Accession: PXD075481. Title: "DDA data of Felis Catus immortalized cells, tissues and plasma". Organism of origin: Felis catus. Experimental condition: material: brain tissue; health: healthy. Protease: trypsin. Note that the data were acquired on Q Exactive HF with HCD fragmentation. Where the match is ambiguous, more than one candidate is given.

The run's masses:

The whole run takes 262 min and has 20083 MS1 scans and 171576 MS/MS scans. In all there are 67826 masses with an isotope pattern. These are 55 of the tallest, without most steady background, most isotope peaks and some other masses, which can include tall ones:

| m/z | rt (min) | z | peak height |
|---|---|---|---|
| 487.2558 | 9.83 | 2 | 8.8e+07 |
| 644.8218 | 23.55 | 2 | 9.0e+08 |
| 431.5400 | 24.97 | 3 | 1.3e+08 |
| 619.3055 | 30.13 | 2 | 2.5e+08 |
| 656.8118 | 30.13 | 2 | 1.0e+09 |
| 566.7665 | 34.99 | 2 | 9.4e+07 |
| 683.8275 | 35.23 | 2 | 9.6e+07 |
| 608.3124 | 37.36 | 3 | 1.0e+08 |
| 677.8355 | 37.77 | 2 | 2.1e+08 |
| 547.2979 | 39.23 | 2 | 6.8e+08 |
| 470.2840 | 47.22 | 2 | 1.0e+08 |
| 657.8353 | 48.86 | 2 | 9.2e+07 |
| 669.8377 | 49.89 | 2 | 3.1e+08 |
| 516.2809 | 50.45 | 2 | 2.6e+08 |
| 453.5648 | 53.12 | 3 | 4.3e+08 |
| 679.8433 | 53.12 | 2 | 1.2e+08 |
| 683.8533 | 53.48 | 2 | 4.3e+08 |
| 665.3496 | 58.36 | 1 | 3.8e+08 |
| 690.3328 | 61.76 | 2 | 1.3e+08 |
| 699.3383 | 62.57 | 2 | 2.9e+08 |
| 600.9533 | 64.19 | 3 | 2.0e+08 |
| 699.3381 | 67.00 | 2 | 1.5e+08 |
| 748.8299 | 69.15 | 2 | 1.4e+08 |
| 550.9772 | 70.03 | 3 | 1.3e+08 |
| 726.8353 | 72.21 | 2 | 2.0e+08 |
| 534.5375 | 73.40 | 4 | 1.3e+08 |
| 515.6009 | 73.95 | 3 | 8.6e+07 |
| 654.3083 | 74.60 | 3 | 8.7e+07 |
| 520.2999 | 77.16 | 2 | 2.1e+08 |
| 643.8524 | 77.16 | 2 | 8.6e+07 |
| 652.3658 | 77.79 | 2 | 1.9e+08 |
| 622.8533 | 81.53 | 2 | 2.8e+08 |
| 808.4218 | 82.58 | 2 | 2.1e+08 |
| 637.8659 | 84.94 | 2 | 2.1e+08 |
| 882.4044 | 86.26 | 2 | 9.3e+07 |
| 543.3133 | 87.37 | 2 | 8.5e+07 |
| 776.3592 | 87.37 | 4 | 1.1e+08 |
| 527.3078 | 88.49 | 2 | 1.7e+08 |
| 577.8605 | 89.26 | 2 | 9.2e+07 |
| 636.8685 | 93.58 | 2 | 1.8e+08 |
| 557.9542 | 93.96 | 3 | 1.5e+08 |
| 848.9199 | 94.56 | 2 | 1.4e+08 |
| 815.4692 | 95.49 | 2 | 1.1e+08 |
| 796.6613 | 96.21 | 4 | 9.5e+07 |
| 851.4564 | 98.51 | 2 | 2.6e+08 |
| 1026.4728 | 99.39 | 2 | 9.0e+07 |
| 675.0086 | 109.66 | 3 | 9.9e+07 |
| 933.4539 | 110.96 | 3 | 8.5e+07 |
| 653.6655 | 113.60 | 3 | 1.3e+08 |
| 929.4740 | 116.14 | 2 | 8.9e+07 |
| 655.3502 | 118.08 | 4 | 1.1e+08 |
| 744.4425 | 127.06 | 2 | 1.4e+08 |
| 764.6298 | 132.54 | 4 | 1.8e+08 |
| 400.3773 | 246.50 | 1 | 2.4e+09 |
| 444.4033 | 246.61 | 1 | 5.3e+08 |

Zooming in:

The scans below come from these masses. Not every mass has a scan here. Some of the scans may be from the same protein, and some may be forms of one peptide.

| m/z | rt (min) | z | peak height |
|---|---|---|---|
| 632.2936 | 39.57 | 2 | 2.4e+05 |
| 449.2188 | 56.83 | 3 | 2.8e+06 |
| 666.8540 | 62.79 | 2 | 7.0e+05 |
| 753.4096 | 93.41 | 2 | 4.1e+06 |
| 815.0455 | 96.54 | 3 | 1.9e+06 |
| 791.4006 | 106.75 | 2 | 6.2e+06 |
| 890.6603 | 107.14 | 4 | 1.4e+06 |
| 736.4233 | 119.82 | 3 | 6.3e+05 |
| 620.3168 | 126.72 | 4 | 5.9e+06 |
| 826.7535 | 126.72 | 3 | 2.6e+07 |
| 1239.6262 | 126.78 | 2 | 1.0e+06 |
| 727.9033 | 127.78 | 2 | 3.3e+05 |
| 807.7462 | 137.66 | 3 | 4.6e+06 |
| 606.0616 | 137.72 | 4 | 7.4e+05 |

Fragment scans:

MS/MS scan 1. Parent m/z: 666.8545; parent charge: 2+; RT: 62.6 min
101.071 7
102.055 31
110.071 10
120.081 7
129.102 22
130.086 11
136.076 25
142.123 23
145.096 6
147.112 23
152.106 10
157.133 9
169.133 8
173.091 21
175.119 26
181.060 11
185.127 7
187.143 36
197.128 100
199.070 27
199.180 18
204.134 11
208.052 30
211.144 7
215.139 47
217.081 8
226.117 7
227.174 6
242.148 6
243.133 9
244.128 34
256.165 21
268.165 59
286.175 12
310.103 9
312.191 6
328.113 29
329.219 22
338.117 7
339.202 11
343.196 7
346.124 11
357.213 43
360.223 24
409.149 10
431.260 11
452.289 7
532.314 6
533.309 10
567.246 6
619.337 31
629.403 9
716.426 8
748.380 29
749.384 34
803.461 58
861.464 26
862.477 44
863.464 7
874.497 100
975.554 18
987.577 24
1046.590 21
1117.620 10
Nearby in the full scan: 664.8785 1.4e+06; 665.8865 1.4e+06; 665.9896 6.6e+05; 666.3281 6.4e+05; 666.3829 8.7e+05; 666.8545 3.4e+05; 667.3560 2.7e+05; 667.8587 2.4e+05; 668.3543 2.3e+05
Likeliest peptide: ESEIASSLVLER (high, 99%)
Ions assigned:
101.071 7 ?
102.055 31 a1
110.071 10 ?
120.081 7 ?
129.102 22 ?
130.086 11 ?
136.076 25 ?
142.123 23 ?
145.096 6 ?
147.112 23 ?
152.106 10 ?
157.133 9 ?
169.133 8 ?
173.091 21 ?
175.119 26 y1
181.060 11 ?
185.127 7 ?
187.143 36 ?
197.128 100 ?
199.070 27 b2-H2O
199.180 18 ?
204.134 11 ?
208.052 30 ?
211.144 7 ?
215.139 47 ?
217.081 8 b2
226.117 7 ?
227.174 6 ?
242.148 6 ?
243.133 9 ?
244.128 34 ?
256.165 21 ?
268.165 59 ?
286.175 12 ?
310.103 9 ?
312.191 6 ?
328.113 29 b3-H2O
329.219 22 ?
338.117 7 ?
339.202 11 ?
343.196 7 ?
346.124 11 b3
357.213 43 ?
360.223 24 ?
409.149 10 ?
431.260 11 ?
452.289 7 ?
532.314 6 ?
533.309 10 ?
567.246 6 ?
619.337 31 ?
629.403 9 y5
716.426 8 y6
748.380 29 ?
749.384 34 ?
803.461 58 y7
861.464 26 ?
862.477 44 ?
863.464 7 ?
874.497 100 y8
975.554 18 ?
987.577 24 y9
1046.590 21 ?
1117.620 10 ?

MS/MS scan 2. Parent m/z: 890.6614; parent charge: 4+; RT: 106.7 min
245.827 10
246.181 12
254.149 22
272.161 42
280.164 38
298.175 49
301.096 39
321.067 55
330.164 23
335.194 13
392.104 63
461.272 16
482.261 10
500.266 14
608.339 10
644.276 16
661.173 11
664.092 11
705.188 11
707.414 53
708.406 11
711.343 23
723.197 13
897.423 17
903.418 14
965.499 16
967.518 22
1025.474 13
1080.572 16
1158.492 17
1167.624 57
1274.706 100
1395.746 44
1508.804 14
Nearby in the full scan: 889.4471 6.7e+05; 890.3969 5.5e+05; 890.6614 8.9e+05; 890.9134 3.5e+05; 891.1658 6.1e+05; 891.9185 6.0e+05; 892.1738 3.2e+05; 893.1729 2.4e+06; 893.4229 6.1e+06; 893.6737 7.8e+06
Likeliest peptide: C[+57.0215]C[+57.0215]ATDDPPAC[+57.0215]YAHVFDEFKPLVEEPHNLVK at M+1 (low, 60%)
Ions assigned:
245.827 10 ?
246.181 12 y2
254.149 22 ?
272.161 42 ?
280.164 38 ?
298.175 49 ?
301.096 39 ?
321.067 55 b2
330.164 23 ?
335.194 13 ?
392.104 63 b3
461.272 16 ?
482.261 10 ?
500.266 14 ?
608.339 10 ?
644.276 16 ?
661.173 11 ?
664.092 11 ?
705.188 11 b6-H2O
707.414 53 y6
708.406 11 ?
711.343 23 ?
723.197 13 b6
897.423 17 ?
903.418 14 ?
965.499 16 y8
967.518 22 ?
1025.474 13 ?
1080.572 16 ?
1158.492 17 ?
1167.624 57 ?
1274.706 100 y11
1395.746 44 ?
1508.804 14 ?

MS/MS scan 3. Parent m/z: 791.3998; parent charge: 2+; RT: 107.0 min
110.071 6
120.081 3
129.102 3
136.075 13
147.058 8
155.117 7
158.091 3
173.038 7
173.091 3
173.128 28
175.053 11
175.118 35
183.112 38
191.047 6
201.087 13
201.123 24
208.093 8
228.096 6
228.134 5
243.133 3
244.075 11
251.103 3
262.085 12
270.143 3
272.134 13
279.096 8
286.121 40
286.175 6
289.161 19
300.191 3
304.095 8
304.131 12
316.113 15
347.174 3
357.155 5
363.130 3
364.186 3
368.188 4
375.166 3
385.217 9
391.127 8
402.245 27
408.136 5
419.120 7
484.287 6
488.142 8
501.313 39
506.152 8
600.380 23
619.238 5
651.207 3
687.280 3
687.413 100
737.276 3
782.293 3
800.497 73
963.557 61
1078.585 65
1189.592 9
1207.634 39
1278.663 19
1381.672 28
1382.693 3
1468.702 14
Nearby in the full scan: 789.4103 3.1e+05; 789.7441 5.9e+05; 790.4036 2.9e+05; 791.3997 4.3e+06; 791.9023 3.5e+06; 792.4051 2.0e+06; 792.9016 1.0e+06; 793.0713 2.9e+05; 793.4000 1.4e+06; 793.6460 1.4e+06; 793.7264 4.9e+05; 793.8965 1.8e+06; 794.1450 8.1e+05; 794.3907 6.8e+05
Likeliest peptide: LSCAEDYLSVVLNR (high, 99%)
Ions assigned:
110.071 6 ?
120.081 3 ?
129.102 3 ?
136.075 13 imm. Y
147.058 8 internal-CA-CO
155.117 7 ?
158.091 3 y1-NH3
173.038 7 internal-SC-H2O
173.091 3 internal-AE-CO
173.128 28 a2
175.053 11 internal-CA
175.118 35 y1
183.112 38 b2-H2O
191.047 6 internal-SC
201.087 13 internal-AE
201.123 24 b2
208.093 8 ?
228.096 6 ?
228.134 5 internal-LN
243.133 3 ?
244.075 11 internal-SCA-H2O
251.103 3 internal-DY-CO
262.085 12 internal-SCA
270.143 3 ?
272.134 13 y2-NH3
279.096 8 internal-DY
286.121 40 b3-H2O
286.175 6 internal-SVV
289.161 19 y2
300.191 3 internal-LSV
304.095 8 internal-CAE
304.131 12 b3
316.113 15 internal-AED
347.174 3 a4
357.155 5 b4-H2O
363.130 3 ?
364.186 3 internal-YLS
368.188 4 ?
375.166 3 b4
385.217 9 y3-NH3
391.127 8 internal-SCAE
402.245 27 y3
408.136 5 internal-EDY
419.120 7 internal-CAED
484.287 6 y4-NH3
488.142 8 ?
501.313 39 y4
506.152 8 ?
600.380 23 y5
619.238 5 b6
651.207 3 ?
687.280 3 ?
687.413 100 y6
737.276 3 ?
782.293 3 b7
800.497 73 y7
963.557 61 y8
1078.585 65 y9
1189.592 9 ?
1207.634 39 y10
1278.663 19 y11
1381.672 28 y12
1382.693 3 ?
1468.702 14 y13

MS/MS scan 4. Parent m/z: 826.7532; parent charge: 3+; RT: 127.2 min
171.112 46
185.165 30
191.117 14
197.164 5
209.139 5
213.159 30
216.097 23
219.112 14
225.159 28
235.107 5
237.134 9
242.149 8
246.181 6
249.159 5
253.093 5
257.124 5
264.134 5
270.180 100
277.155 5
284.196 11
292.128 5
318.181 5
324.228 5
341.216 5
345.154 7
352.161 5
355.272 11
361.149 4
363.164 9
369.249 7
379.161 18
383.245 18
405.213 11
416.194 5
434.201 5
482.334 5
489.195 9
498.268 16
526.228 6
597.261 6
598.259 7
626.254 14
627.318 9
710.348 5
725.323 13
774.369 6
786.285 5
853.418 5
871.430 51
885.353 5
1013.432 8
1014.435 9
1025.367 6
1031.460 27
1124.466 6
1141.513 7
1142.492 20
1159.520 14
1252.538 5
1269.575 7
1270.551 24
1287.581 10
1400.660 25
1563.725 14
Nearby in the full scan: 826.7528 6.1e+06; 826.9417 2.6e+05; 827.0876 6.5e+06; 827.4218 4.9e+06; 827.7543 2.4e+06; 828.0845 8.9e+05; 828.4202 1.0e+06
Likeliest peptide: GLVLVAFSQYLQQC[+57.0215]PFEDHVK (high, 99%)
Ions assigned:
171.112 46 b2
185.165 30 internal-LV-CO
191.117 14 internal-AF-CO
197.164 5 ?
209.139 5 internal-HV-CO
213.159 30 internal-LV
216.097 23 internal-SQ
219.112 14 internal-AF
225.159 28 ?
235.107 5 internal-FS
237.134 9 internal-HV
242.149 8 internal-LQ
246.181 6 y2
249.159 5 internal-YL-CO
253.093 5 internal-DH
257.124 5 internal-QQ
264.134 5 internal-QY-CO
270.180 100 b3
277.155 5 internal-YL
284.196 11 internal-LVA
292.128 5 internal-QY
318.181 5 internal-VAF
324.228 5 ?
341.216 5 ?
345.154 7 internal-FSQ-H2O
352.161 5 internal-DHV
355.272 11 ?
361.149 4 internal-SQY-H2O
363.164 9 internal-FSQ
369.249 7 ?
379.161 18 internal-SQY
383.245 18 ?
405.213 11 internal-QYL
416.194 5 ?
434.201 5 internal-AFSQ
482.334 5 b5
489.195 9 internal-PFED
498.268 16 y4
526.228 6 internal-FSQY
597.261 6 ?
598.259 7 ?
626.254 14 internal-PFEDH
627.318 9 ?
710.348 5 ?
725.323 13 internal-PFEDHV
774.369 6 y6
786.285 5 ?
853.418 5 y7-H2O
871.430 51 y7
885.353 5 ?
1013.432 8 ?
1014.435 9 y8-NH3
1025.367 6 ?
1031.460 27 y8
1124.466 6 ?
1141.513 7 y9-H2O
1142.492 20 y9-NH3
1159.520 14 y9
1252.538 5 ?
1269.575 7 y10-H2O
1270.551 24 y10-NH3
1287.581 10 y10
1400.660 25 y11
1563.725 14 y12

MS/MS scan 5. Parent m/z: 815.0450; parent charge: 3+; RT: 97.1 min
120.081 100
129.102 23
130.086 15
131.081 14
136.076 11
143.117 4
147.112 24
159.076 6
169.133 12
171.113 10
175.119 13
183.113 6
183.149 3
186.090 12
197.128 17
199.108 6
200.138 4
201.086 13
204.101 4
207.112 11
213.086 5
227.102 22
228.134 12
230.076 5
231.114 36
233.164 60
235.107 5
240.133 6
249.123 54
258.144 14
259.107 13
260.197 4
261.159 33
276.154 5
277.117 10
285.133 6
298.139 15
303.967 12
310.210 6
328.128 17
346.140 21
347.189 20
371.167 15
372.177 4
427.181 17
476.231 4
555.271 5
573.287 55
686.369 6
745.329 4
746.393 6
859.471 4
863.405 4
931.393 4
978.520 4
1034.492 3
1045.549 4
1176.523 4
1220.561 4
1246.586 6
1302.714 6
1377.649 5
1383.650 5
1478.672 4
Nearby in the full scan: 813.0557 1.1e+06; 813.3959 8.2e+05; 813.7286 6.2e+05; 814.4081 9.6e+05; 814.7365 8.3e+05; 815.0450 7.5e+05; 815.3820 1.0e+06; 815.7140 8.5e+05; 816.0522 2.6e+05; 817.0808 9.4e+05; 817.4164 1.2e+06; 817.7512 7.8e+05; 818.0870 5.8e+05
Likeliest peptide: EFSAETFTFHADLC[+57.0215]TLPEAEK (fairly high, 90%)
Ions assigned:
120.081 100 imm. F
129.102 23 y1-H2O
130.086 15 y1-NH3
131.081 14 internal-SA-CO
136.076 11 ?
143.117 4 ?
147.112 24 y1
159.076 6 internal-SA
169.133 12 ?
171.113 10 ?
175.119 13 ?
183.113 6 ?
183.149 3 ?
186.090 12 ?
197.128 17 ?
199.108 6 internal-PE-CO
200.138 4 ?
201.086 13 internal-AE
204.101 4 ?
207.112 11 internal-FS-CO
213.086 5 ?
227.102 22 internal-PE
228.134 12 ?
230.076 5 ?
231.114 36 ?
233.164 60 ?
235.107 5 internal-FS
240.133 6 ?
249.123 54 a2
258.144 14 y2-H2O
259.107 13 b2-H2O
260.197 4 ?
261.159 33 ?
276.154 5 y2
277.117 10 b2
285.133 6 internal-FH
298.139 15 internal-PEA
303.967 12 ?
310.210 6 ?
328.128 17 ?
346.140 21 b3-H2O
347.189 20 y3
371.167 15 ?
372.177 4 ?
427.181 17 internal-PEAE
476.231 4 y4
555.271 5 y5-H2O
573.287 55 y5
686.369 6 y6
745.329 4 ?
746.393 6 ?
859.471 4 ?
863.405 4 ?
931.393 4 ?
978.520 4 ?
1034.492 3 ?
1045.549 4 ?
1176.523 4 ?
1220.561 4 ?
1246.586 6 y11
1302.714 6 ?
1377.649 5 ?
1383.650 5 y12
1478.672 4 ?

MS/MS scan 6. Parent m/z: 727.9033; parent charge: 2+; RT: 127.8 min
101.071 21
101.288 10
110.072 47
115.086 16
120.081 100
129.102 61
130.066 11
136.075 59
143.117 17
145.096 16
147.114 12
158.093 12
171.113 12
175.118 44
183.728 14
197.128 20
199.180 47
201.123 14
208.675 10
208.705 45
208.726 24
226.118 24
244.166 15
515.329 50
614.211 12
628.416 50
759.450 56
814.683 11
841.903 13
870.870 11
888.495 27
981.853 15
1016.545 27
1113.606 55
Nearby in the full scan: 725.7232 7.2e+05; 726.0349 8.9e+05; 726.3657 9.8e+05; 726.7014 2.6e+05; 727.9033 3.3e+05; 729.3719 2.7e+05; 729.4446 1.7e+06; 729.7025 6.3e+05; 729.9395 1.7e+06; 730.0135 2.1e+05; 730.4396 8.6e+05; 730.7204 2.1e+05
Likeliest peptide: LLDPQEMLGLLGR (high, 99%)
Ions assigned:
101.071 21 imm. Q
101.288 10 ?
110.072 47 ?
115.086 16 ?
120.081 100 ?
129.102 61 ?
130.066 11 ?
136.075 59 ?
143.117 17 ?
145.096 16 ?
147.114 12 ?
158.093 12 y1-NH3
171.113 12 ?
175.118 44 y1
183.728 14 ?
197.128 20 ?
199.180 47 a2
201.123 14 ?
208.675 10 ?
208.705 45 ?
208.726 24 ?
226.118 24 ?
244.166 15 ?
515.329 50 y5
614.211 12 ?
628.416 50 y6
759.450 56 y7
814.683 11 ?
841.903 13 ?
870.870 11 ?
888.495 27 y8
981.853 15 ?
1016.545 27 y9
1113.606 55 y10

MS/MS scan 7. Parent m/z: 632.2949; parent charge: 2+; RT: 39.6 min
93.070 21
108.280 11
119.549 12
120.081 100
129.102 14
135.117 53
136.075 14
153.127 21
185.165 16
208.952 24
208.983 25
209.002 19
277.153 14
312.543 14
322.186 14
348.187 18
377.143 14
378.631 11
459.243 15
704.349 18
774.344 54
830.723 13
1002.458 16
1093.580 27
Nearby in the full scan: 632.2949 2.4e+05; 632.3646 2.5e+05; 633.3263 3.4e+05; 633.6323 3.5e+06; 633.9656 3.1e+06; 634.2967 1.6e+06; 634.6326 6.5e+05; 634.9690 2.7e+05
Likeliest peptide: FNDLGEEHFR (high, 99%)
Ions assigned:
93.070 21 ?
108.280 11 ?
119.549 12 ?
120.081 100 imm. F
129.102 14 ?
135.117 53 ?
136.075 14 ?
153.127 21 ?
185.165 16 ?
208.952 24 ?
208.983 25 ?
209.002 19 ?
277.153 14 ?
312.543 14 ?
322.186 14 y2
348.187 18 ?
377.143 14 b3
378.631 11 ?
459.243 15 y3
704.349 18 ?
774.344 54 y6
830.723 13 ?
1002.458 16 y8
1093.580 27 ?

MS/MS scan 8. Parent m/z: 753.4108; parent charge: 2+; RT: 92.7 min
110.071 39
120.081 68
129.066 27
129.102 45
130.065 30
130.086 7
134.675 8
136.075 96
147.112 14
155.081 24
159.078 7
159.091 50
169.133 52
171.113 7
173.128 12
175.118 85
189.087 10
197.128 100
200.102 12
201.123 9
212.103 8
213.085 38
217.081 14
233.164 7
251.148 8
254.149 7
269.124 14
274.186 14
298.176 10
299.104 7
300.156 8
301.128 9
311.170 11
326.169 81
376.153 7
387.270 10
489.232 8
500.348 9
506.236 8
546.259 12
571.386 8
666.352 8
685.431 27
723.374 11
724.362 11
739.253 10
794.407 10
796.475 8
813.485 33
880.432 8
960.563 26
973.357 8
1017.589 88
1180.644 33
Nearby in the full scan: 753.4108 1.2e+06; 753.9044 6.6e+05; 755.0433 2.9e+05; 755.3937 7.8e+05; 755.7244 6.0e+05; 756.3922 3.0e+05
Likeliest peptide: [+26.0157]-LGEYGFQNALLVR (fairly high, 85%)
Ions assigned:
110.071 39 ?
120.081 68 imm. F
129.066 27 ?
129.102 45 ?
130.065 30 ?
130.086 7 ?
134.675 8 ?
136.075 96 imm. Y
147.112 14 ?
155.081 24 ?
159.078 7 ?
159.091 50 ?
169.133 52 a2
171.113 7 ?
173.128 12 ?
175.118 85 y1
189.087 10 ?
197.128 100 b2
200.102 12 ?
201.123 9 ?
212.103 8 ?
213.085 38 ?
217.081 14 ?
233.164 7 ?
251.148 8 ?
254.149 7 ?
269.124 14 ?
274.186 14 y2
298.176 10 a3
299.104 7 ?
300.156 8 ?
301.128 9 ?
311.170 11 ?
326.169 81 b3
376.153 7 ?
387.270 10 y3
489.232 8 b4
500.348 9 y4
506.236 8 ?
546.259 12 b5
571.386 8 y5
666.352 8 ?
685.431 27 y6
723.374 11 ?
724.362 11 ?
739.253 10 ?
794.407 10 ?
796.475 8 ?
813.485 33 y7
880.432 8 ?
960.563 26 y8
973.357 8 ?
1017.589 88 y9
1180.644 33 y10

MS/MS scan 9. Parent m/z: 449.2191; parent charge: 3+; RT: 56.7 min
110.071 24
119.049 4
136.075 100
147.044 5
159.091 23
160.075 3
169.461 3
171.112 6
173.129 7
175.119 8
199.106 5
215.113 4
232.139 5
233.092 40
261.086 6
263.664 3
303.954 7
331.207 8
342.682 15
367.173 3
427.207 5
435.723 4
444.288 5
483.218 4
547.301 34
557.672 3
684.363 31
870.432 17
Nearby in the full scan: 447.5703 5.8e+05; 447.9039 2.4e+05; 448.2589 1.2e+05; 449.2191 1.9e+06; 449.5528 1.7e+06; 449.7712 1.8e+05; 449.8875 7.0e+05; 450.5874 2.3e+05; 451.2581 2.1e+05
Likeliest peptide: YNPTWHCIVGR (high, 99%)
Ions assigned:
110.071 24 imm. H
119.049 4 ?
136.075 100 imm. Y
147.044 5 ?
159.091 23 imm. W
160.075 3 ?
169.461 3 ?
171.112 6 internal-PT-CO
173.129 7 ?
175.119 8 y1
199.106 5 internal-PT
215.113 4 y2-NH3
232.139 5 y2
233.092 40 ?
261.086 6 b2-NH3
263.664 3 ?
303.954 7 ?
331.207 8 y3
342.682 15 y6^2
367.173 3 ?
427.207 5 y7-NH3^2
435.723 4 y7^2
444.288 5 y4
483.218 4 ?
547.301 34 y5
557.672 3 ?
684.363 31 y6
870.432 17 y7

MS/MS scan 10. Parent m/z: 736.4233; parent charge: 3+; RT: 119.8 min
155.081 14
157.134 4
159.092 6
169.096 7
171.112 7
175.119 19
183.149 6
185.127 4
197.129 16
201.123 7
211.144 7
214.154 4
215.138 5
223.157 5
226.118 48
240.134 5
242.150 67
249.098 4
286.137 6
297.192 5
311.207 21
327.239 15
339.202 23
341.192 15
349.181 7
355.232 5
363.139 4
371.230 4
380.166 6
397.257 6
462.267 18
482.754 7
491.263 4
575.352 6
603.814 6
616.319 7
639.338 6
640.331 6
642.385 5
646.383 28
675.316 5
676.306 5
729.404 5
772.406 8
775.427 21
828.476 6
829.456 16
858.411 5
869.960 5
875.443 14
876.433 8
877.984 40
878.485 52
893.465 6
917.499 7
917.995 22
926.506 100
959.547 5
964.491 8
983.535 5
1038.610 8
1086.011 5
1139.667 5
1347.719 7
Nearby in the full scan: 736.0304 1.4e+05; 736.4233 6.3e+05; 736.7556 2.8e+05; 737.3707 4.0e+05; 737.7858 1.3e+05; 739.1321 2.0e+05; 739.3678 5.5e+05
Likeliest peptide: AGLLPPGPRPGYAAIEALLSSR at M+1 (high, 99%)
Ions assigned:
155.081 14 internal-PG
157.134 4 internal-AI-CO
159.092 6 ?
169.096 7 ?
171.112 7 internal-GL
175.119 19 y1
183.149 6 internal-LP-CO
185.127 4 internal-AI
197.129 16 ?
201.123 7 internal-LS
211.144 7 internal-LP
214.154 4 a3
215.138 5 ?
223.157 5 ?
226.118 48 ?
240.134 5 ?
242.150 67 b3
249.098 4 ?
286.137 6 ?
297.192 5 ?
311.207 21 ?
327.239 15 a4
339.202 23 ?
341.192 15 ?
349.181 7 y3
355.232 5 b4
363.139 4 ?
371.230 4 ?
380.166 6 ?
397.257 6 ?
462.267 18 y4
482.754 7 ?
491.263 4 ?
575.352 6 y5
603.814 6 ?
616.319 7 ?
639.338 6 ?
640.331 6 ?
642.385 5 ?
646.383 28 y6
675.316 5 ?
676.306 5 ?
729.404 5 ?
772.406 8 b16-NH3^2
775.427 21 y7
828.476 6 ?
829.456 16 y16^2
858.411 5 ?
869.960 5 ?
875.443 14 ?
876.433 8 ?
877.984 40 y17^2
878.485 52 y17^2 13C
893.465 6 ?
917.499 7 y18-H2O^2
917.995 22 y18-NH3^2
926.506 100 y18^2
959.547 5 y9
964.491 8 ?
983.535 5 ?
1038.610 8 ?
1086.011 5 ?
1139.667 5 ?
1347.719 7 y13

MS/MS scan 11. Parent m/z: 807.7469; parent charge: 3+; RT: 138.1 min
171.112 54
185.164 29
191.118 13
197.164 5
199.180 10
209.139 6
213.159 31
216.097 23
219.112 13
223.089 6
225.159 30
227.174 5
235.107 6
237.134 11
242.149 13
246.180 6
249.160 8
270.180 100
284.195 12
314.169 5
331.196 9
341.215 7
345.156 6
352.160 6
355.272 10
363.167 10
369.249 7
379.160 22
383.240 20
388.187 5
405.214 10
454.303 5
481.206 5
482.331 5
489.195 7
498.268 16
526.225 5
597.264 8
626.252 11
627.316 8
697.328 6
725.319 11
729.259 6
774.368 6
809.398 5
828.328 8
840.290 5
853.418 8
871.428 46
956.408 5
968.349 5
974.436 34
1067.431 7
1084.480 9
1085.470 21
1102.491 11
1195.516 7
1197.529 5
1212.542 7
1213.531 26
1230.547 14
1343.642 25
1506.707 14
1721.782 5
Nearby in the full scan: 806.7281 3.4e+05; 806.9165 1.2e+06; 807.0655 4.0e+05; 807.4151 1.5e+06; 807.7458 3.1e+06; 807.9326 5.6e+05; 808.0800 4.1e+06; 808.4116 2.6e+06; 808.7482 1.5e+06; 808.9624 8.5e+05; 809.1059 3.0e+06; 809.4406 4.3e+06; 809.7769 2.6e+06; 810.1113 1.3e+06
Relative to scan 4, the neutral mass is about 57.02 Da lighter. The peaks in common include scan 4's b2, b3, b5, y2, y4, y6 and y7. Shifted by that mass: that scan's y8 to 974.436, y9 to 1102.491, y10 to 1230.547, y11 to 1343.642, y12 to 1506.707.
Likeliest peptide: GLVLVAFSQYLQQCPFEDHVK (high, 99%)
Ions assigned:
171.112 54 b2
185.164 29 internal-LV-CO
191.118 13 internal-AF-CO
197.164 5 ?
199.180 10 ?
209.139 6 internal-HV-CO
213.159 31 internal-LV
216.097 23 internal-SQ
219.112 13 internal-AF
223.089 6 ?
225.159 30 ?
227.174 5 ?
235.107 6 internal-FS
237.134 11 internal-HV
242.149 13 internal-LQ
246.180 6 y2
249.160 8 ?
270.180 100 b3
284.195 12 internal-LVA
314.169 5 ?
331.196 9 ?
341.215 7 ?
345.156 6 internal-FSQ-H2O
352.160 6 internal-DHV
355.272 10 ?
363.167 10 internal-FSQ
369.249 7 ?
379.160 22 internal-SQY
383.240 20 y3
388.187 5 ?
405.214 10 internal-QYL
454.303 5 ?
481.206 5 internal-EDHV
482.331 5 b5
489.195 7 internal-PFED
498.268 16 y4
526.225 5 internal-FSQY
597.264 8 ?
626.252 11 internal-PFEDH
627.316 8 y5
697.328 6 ?
725.319 11 internal-PFEDHV
729.259 6 ?
774.368 6 y6
809.398 5 ?
828.328 8 ?
840.290 5 ?
853.418 8 y7-H2O
871.428 46 y7
956.408 5 ?
968.349 5 ?
974.436 34 y8
1067.431 7 ?
1084.480 9 y9-H2O
1085.470 21 y9-NH3
1102.491 11 y9
1195.516 7 ?
1197.529 5 ?
1212.542 7 y10-H2O
1213.531 26 y10-NH3
1230.547 14 y10
1343.642 25 y11
1506.707 14 y12
1721.782 5 y14

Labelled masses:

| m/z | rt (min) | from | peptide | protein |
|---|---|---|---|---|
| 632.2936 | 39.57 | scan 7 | FNDLGEEHFR | ALB |
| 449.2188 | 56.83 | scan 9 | YNPTWHCIVGR | Dynein light chain (A0ABI7ZLH7) |
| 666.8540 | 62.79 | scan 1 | ESEIASSLVLER | SSBP1 |
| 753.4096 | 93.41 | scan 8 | [+26.0157]-LGEYGFQNALLVR | ALB |
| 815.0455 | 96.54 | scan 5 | EFSAETFTFHADLC[+57.0215]TLPEAEK | ALB |
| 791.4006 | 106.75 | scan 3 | LSCAEDYLSVVLNR | ALB |
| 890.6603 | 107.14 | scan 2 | C[+57.0215]C[+57.0215]ATDDPPAC[+57.0215]YAHVFDEFKPLVEEPHNLVK at M+1 (uncertain) | ALB, if the peptide is right |
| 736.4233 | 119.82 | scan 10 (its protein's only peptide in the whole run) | AGLLPPGPRPGYAAIEALLSSR at M+1 | FDXR (rests on one peptide) |
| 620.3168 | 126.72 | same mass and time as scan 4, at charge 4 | GLVLVAFSQYLQQC[+57.0215]PFEDHVK | ALB |
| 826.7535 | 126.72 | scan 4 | GLVLVAFSQYLQQC[+57.0215]PFEDHVK | ALB |
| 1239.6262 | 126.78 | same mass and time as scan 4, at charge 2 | GLVLVAFSQYLQQC[+57.0215]PFEDHVK | ALB |
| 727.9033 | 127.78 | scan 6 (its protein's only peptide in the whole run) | LLDPQEMLGLLGR | FDXR (rests on one peptide) |
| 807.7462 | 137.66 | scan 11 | GLVLVAFSQYLQQCPFEDHVK | ALB |
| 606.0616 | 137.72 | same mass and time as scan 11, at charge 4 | GLVLVAFSQYLQQCPFEDHVK | ALB |

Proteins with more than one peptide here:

- Scans 3, 4, 5, 7, 8 and 11: 5 peptides of Albumin (ALB, P49064). These scans cover residues 35-65, 422-434, 470-483 and 525-545 of its 608 residues. Scan 2 may belong here too.
- Scans 6 and 10: 2 peptides of NADPH:adrenodoxin oxidoreductase, mitochondrial (FDXR, A0ABI8AL56). These scans cover residues 450-471 and 502-514 of its 514 residues.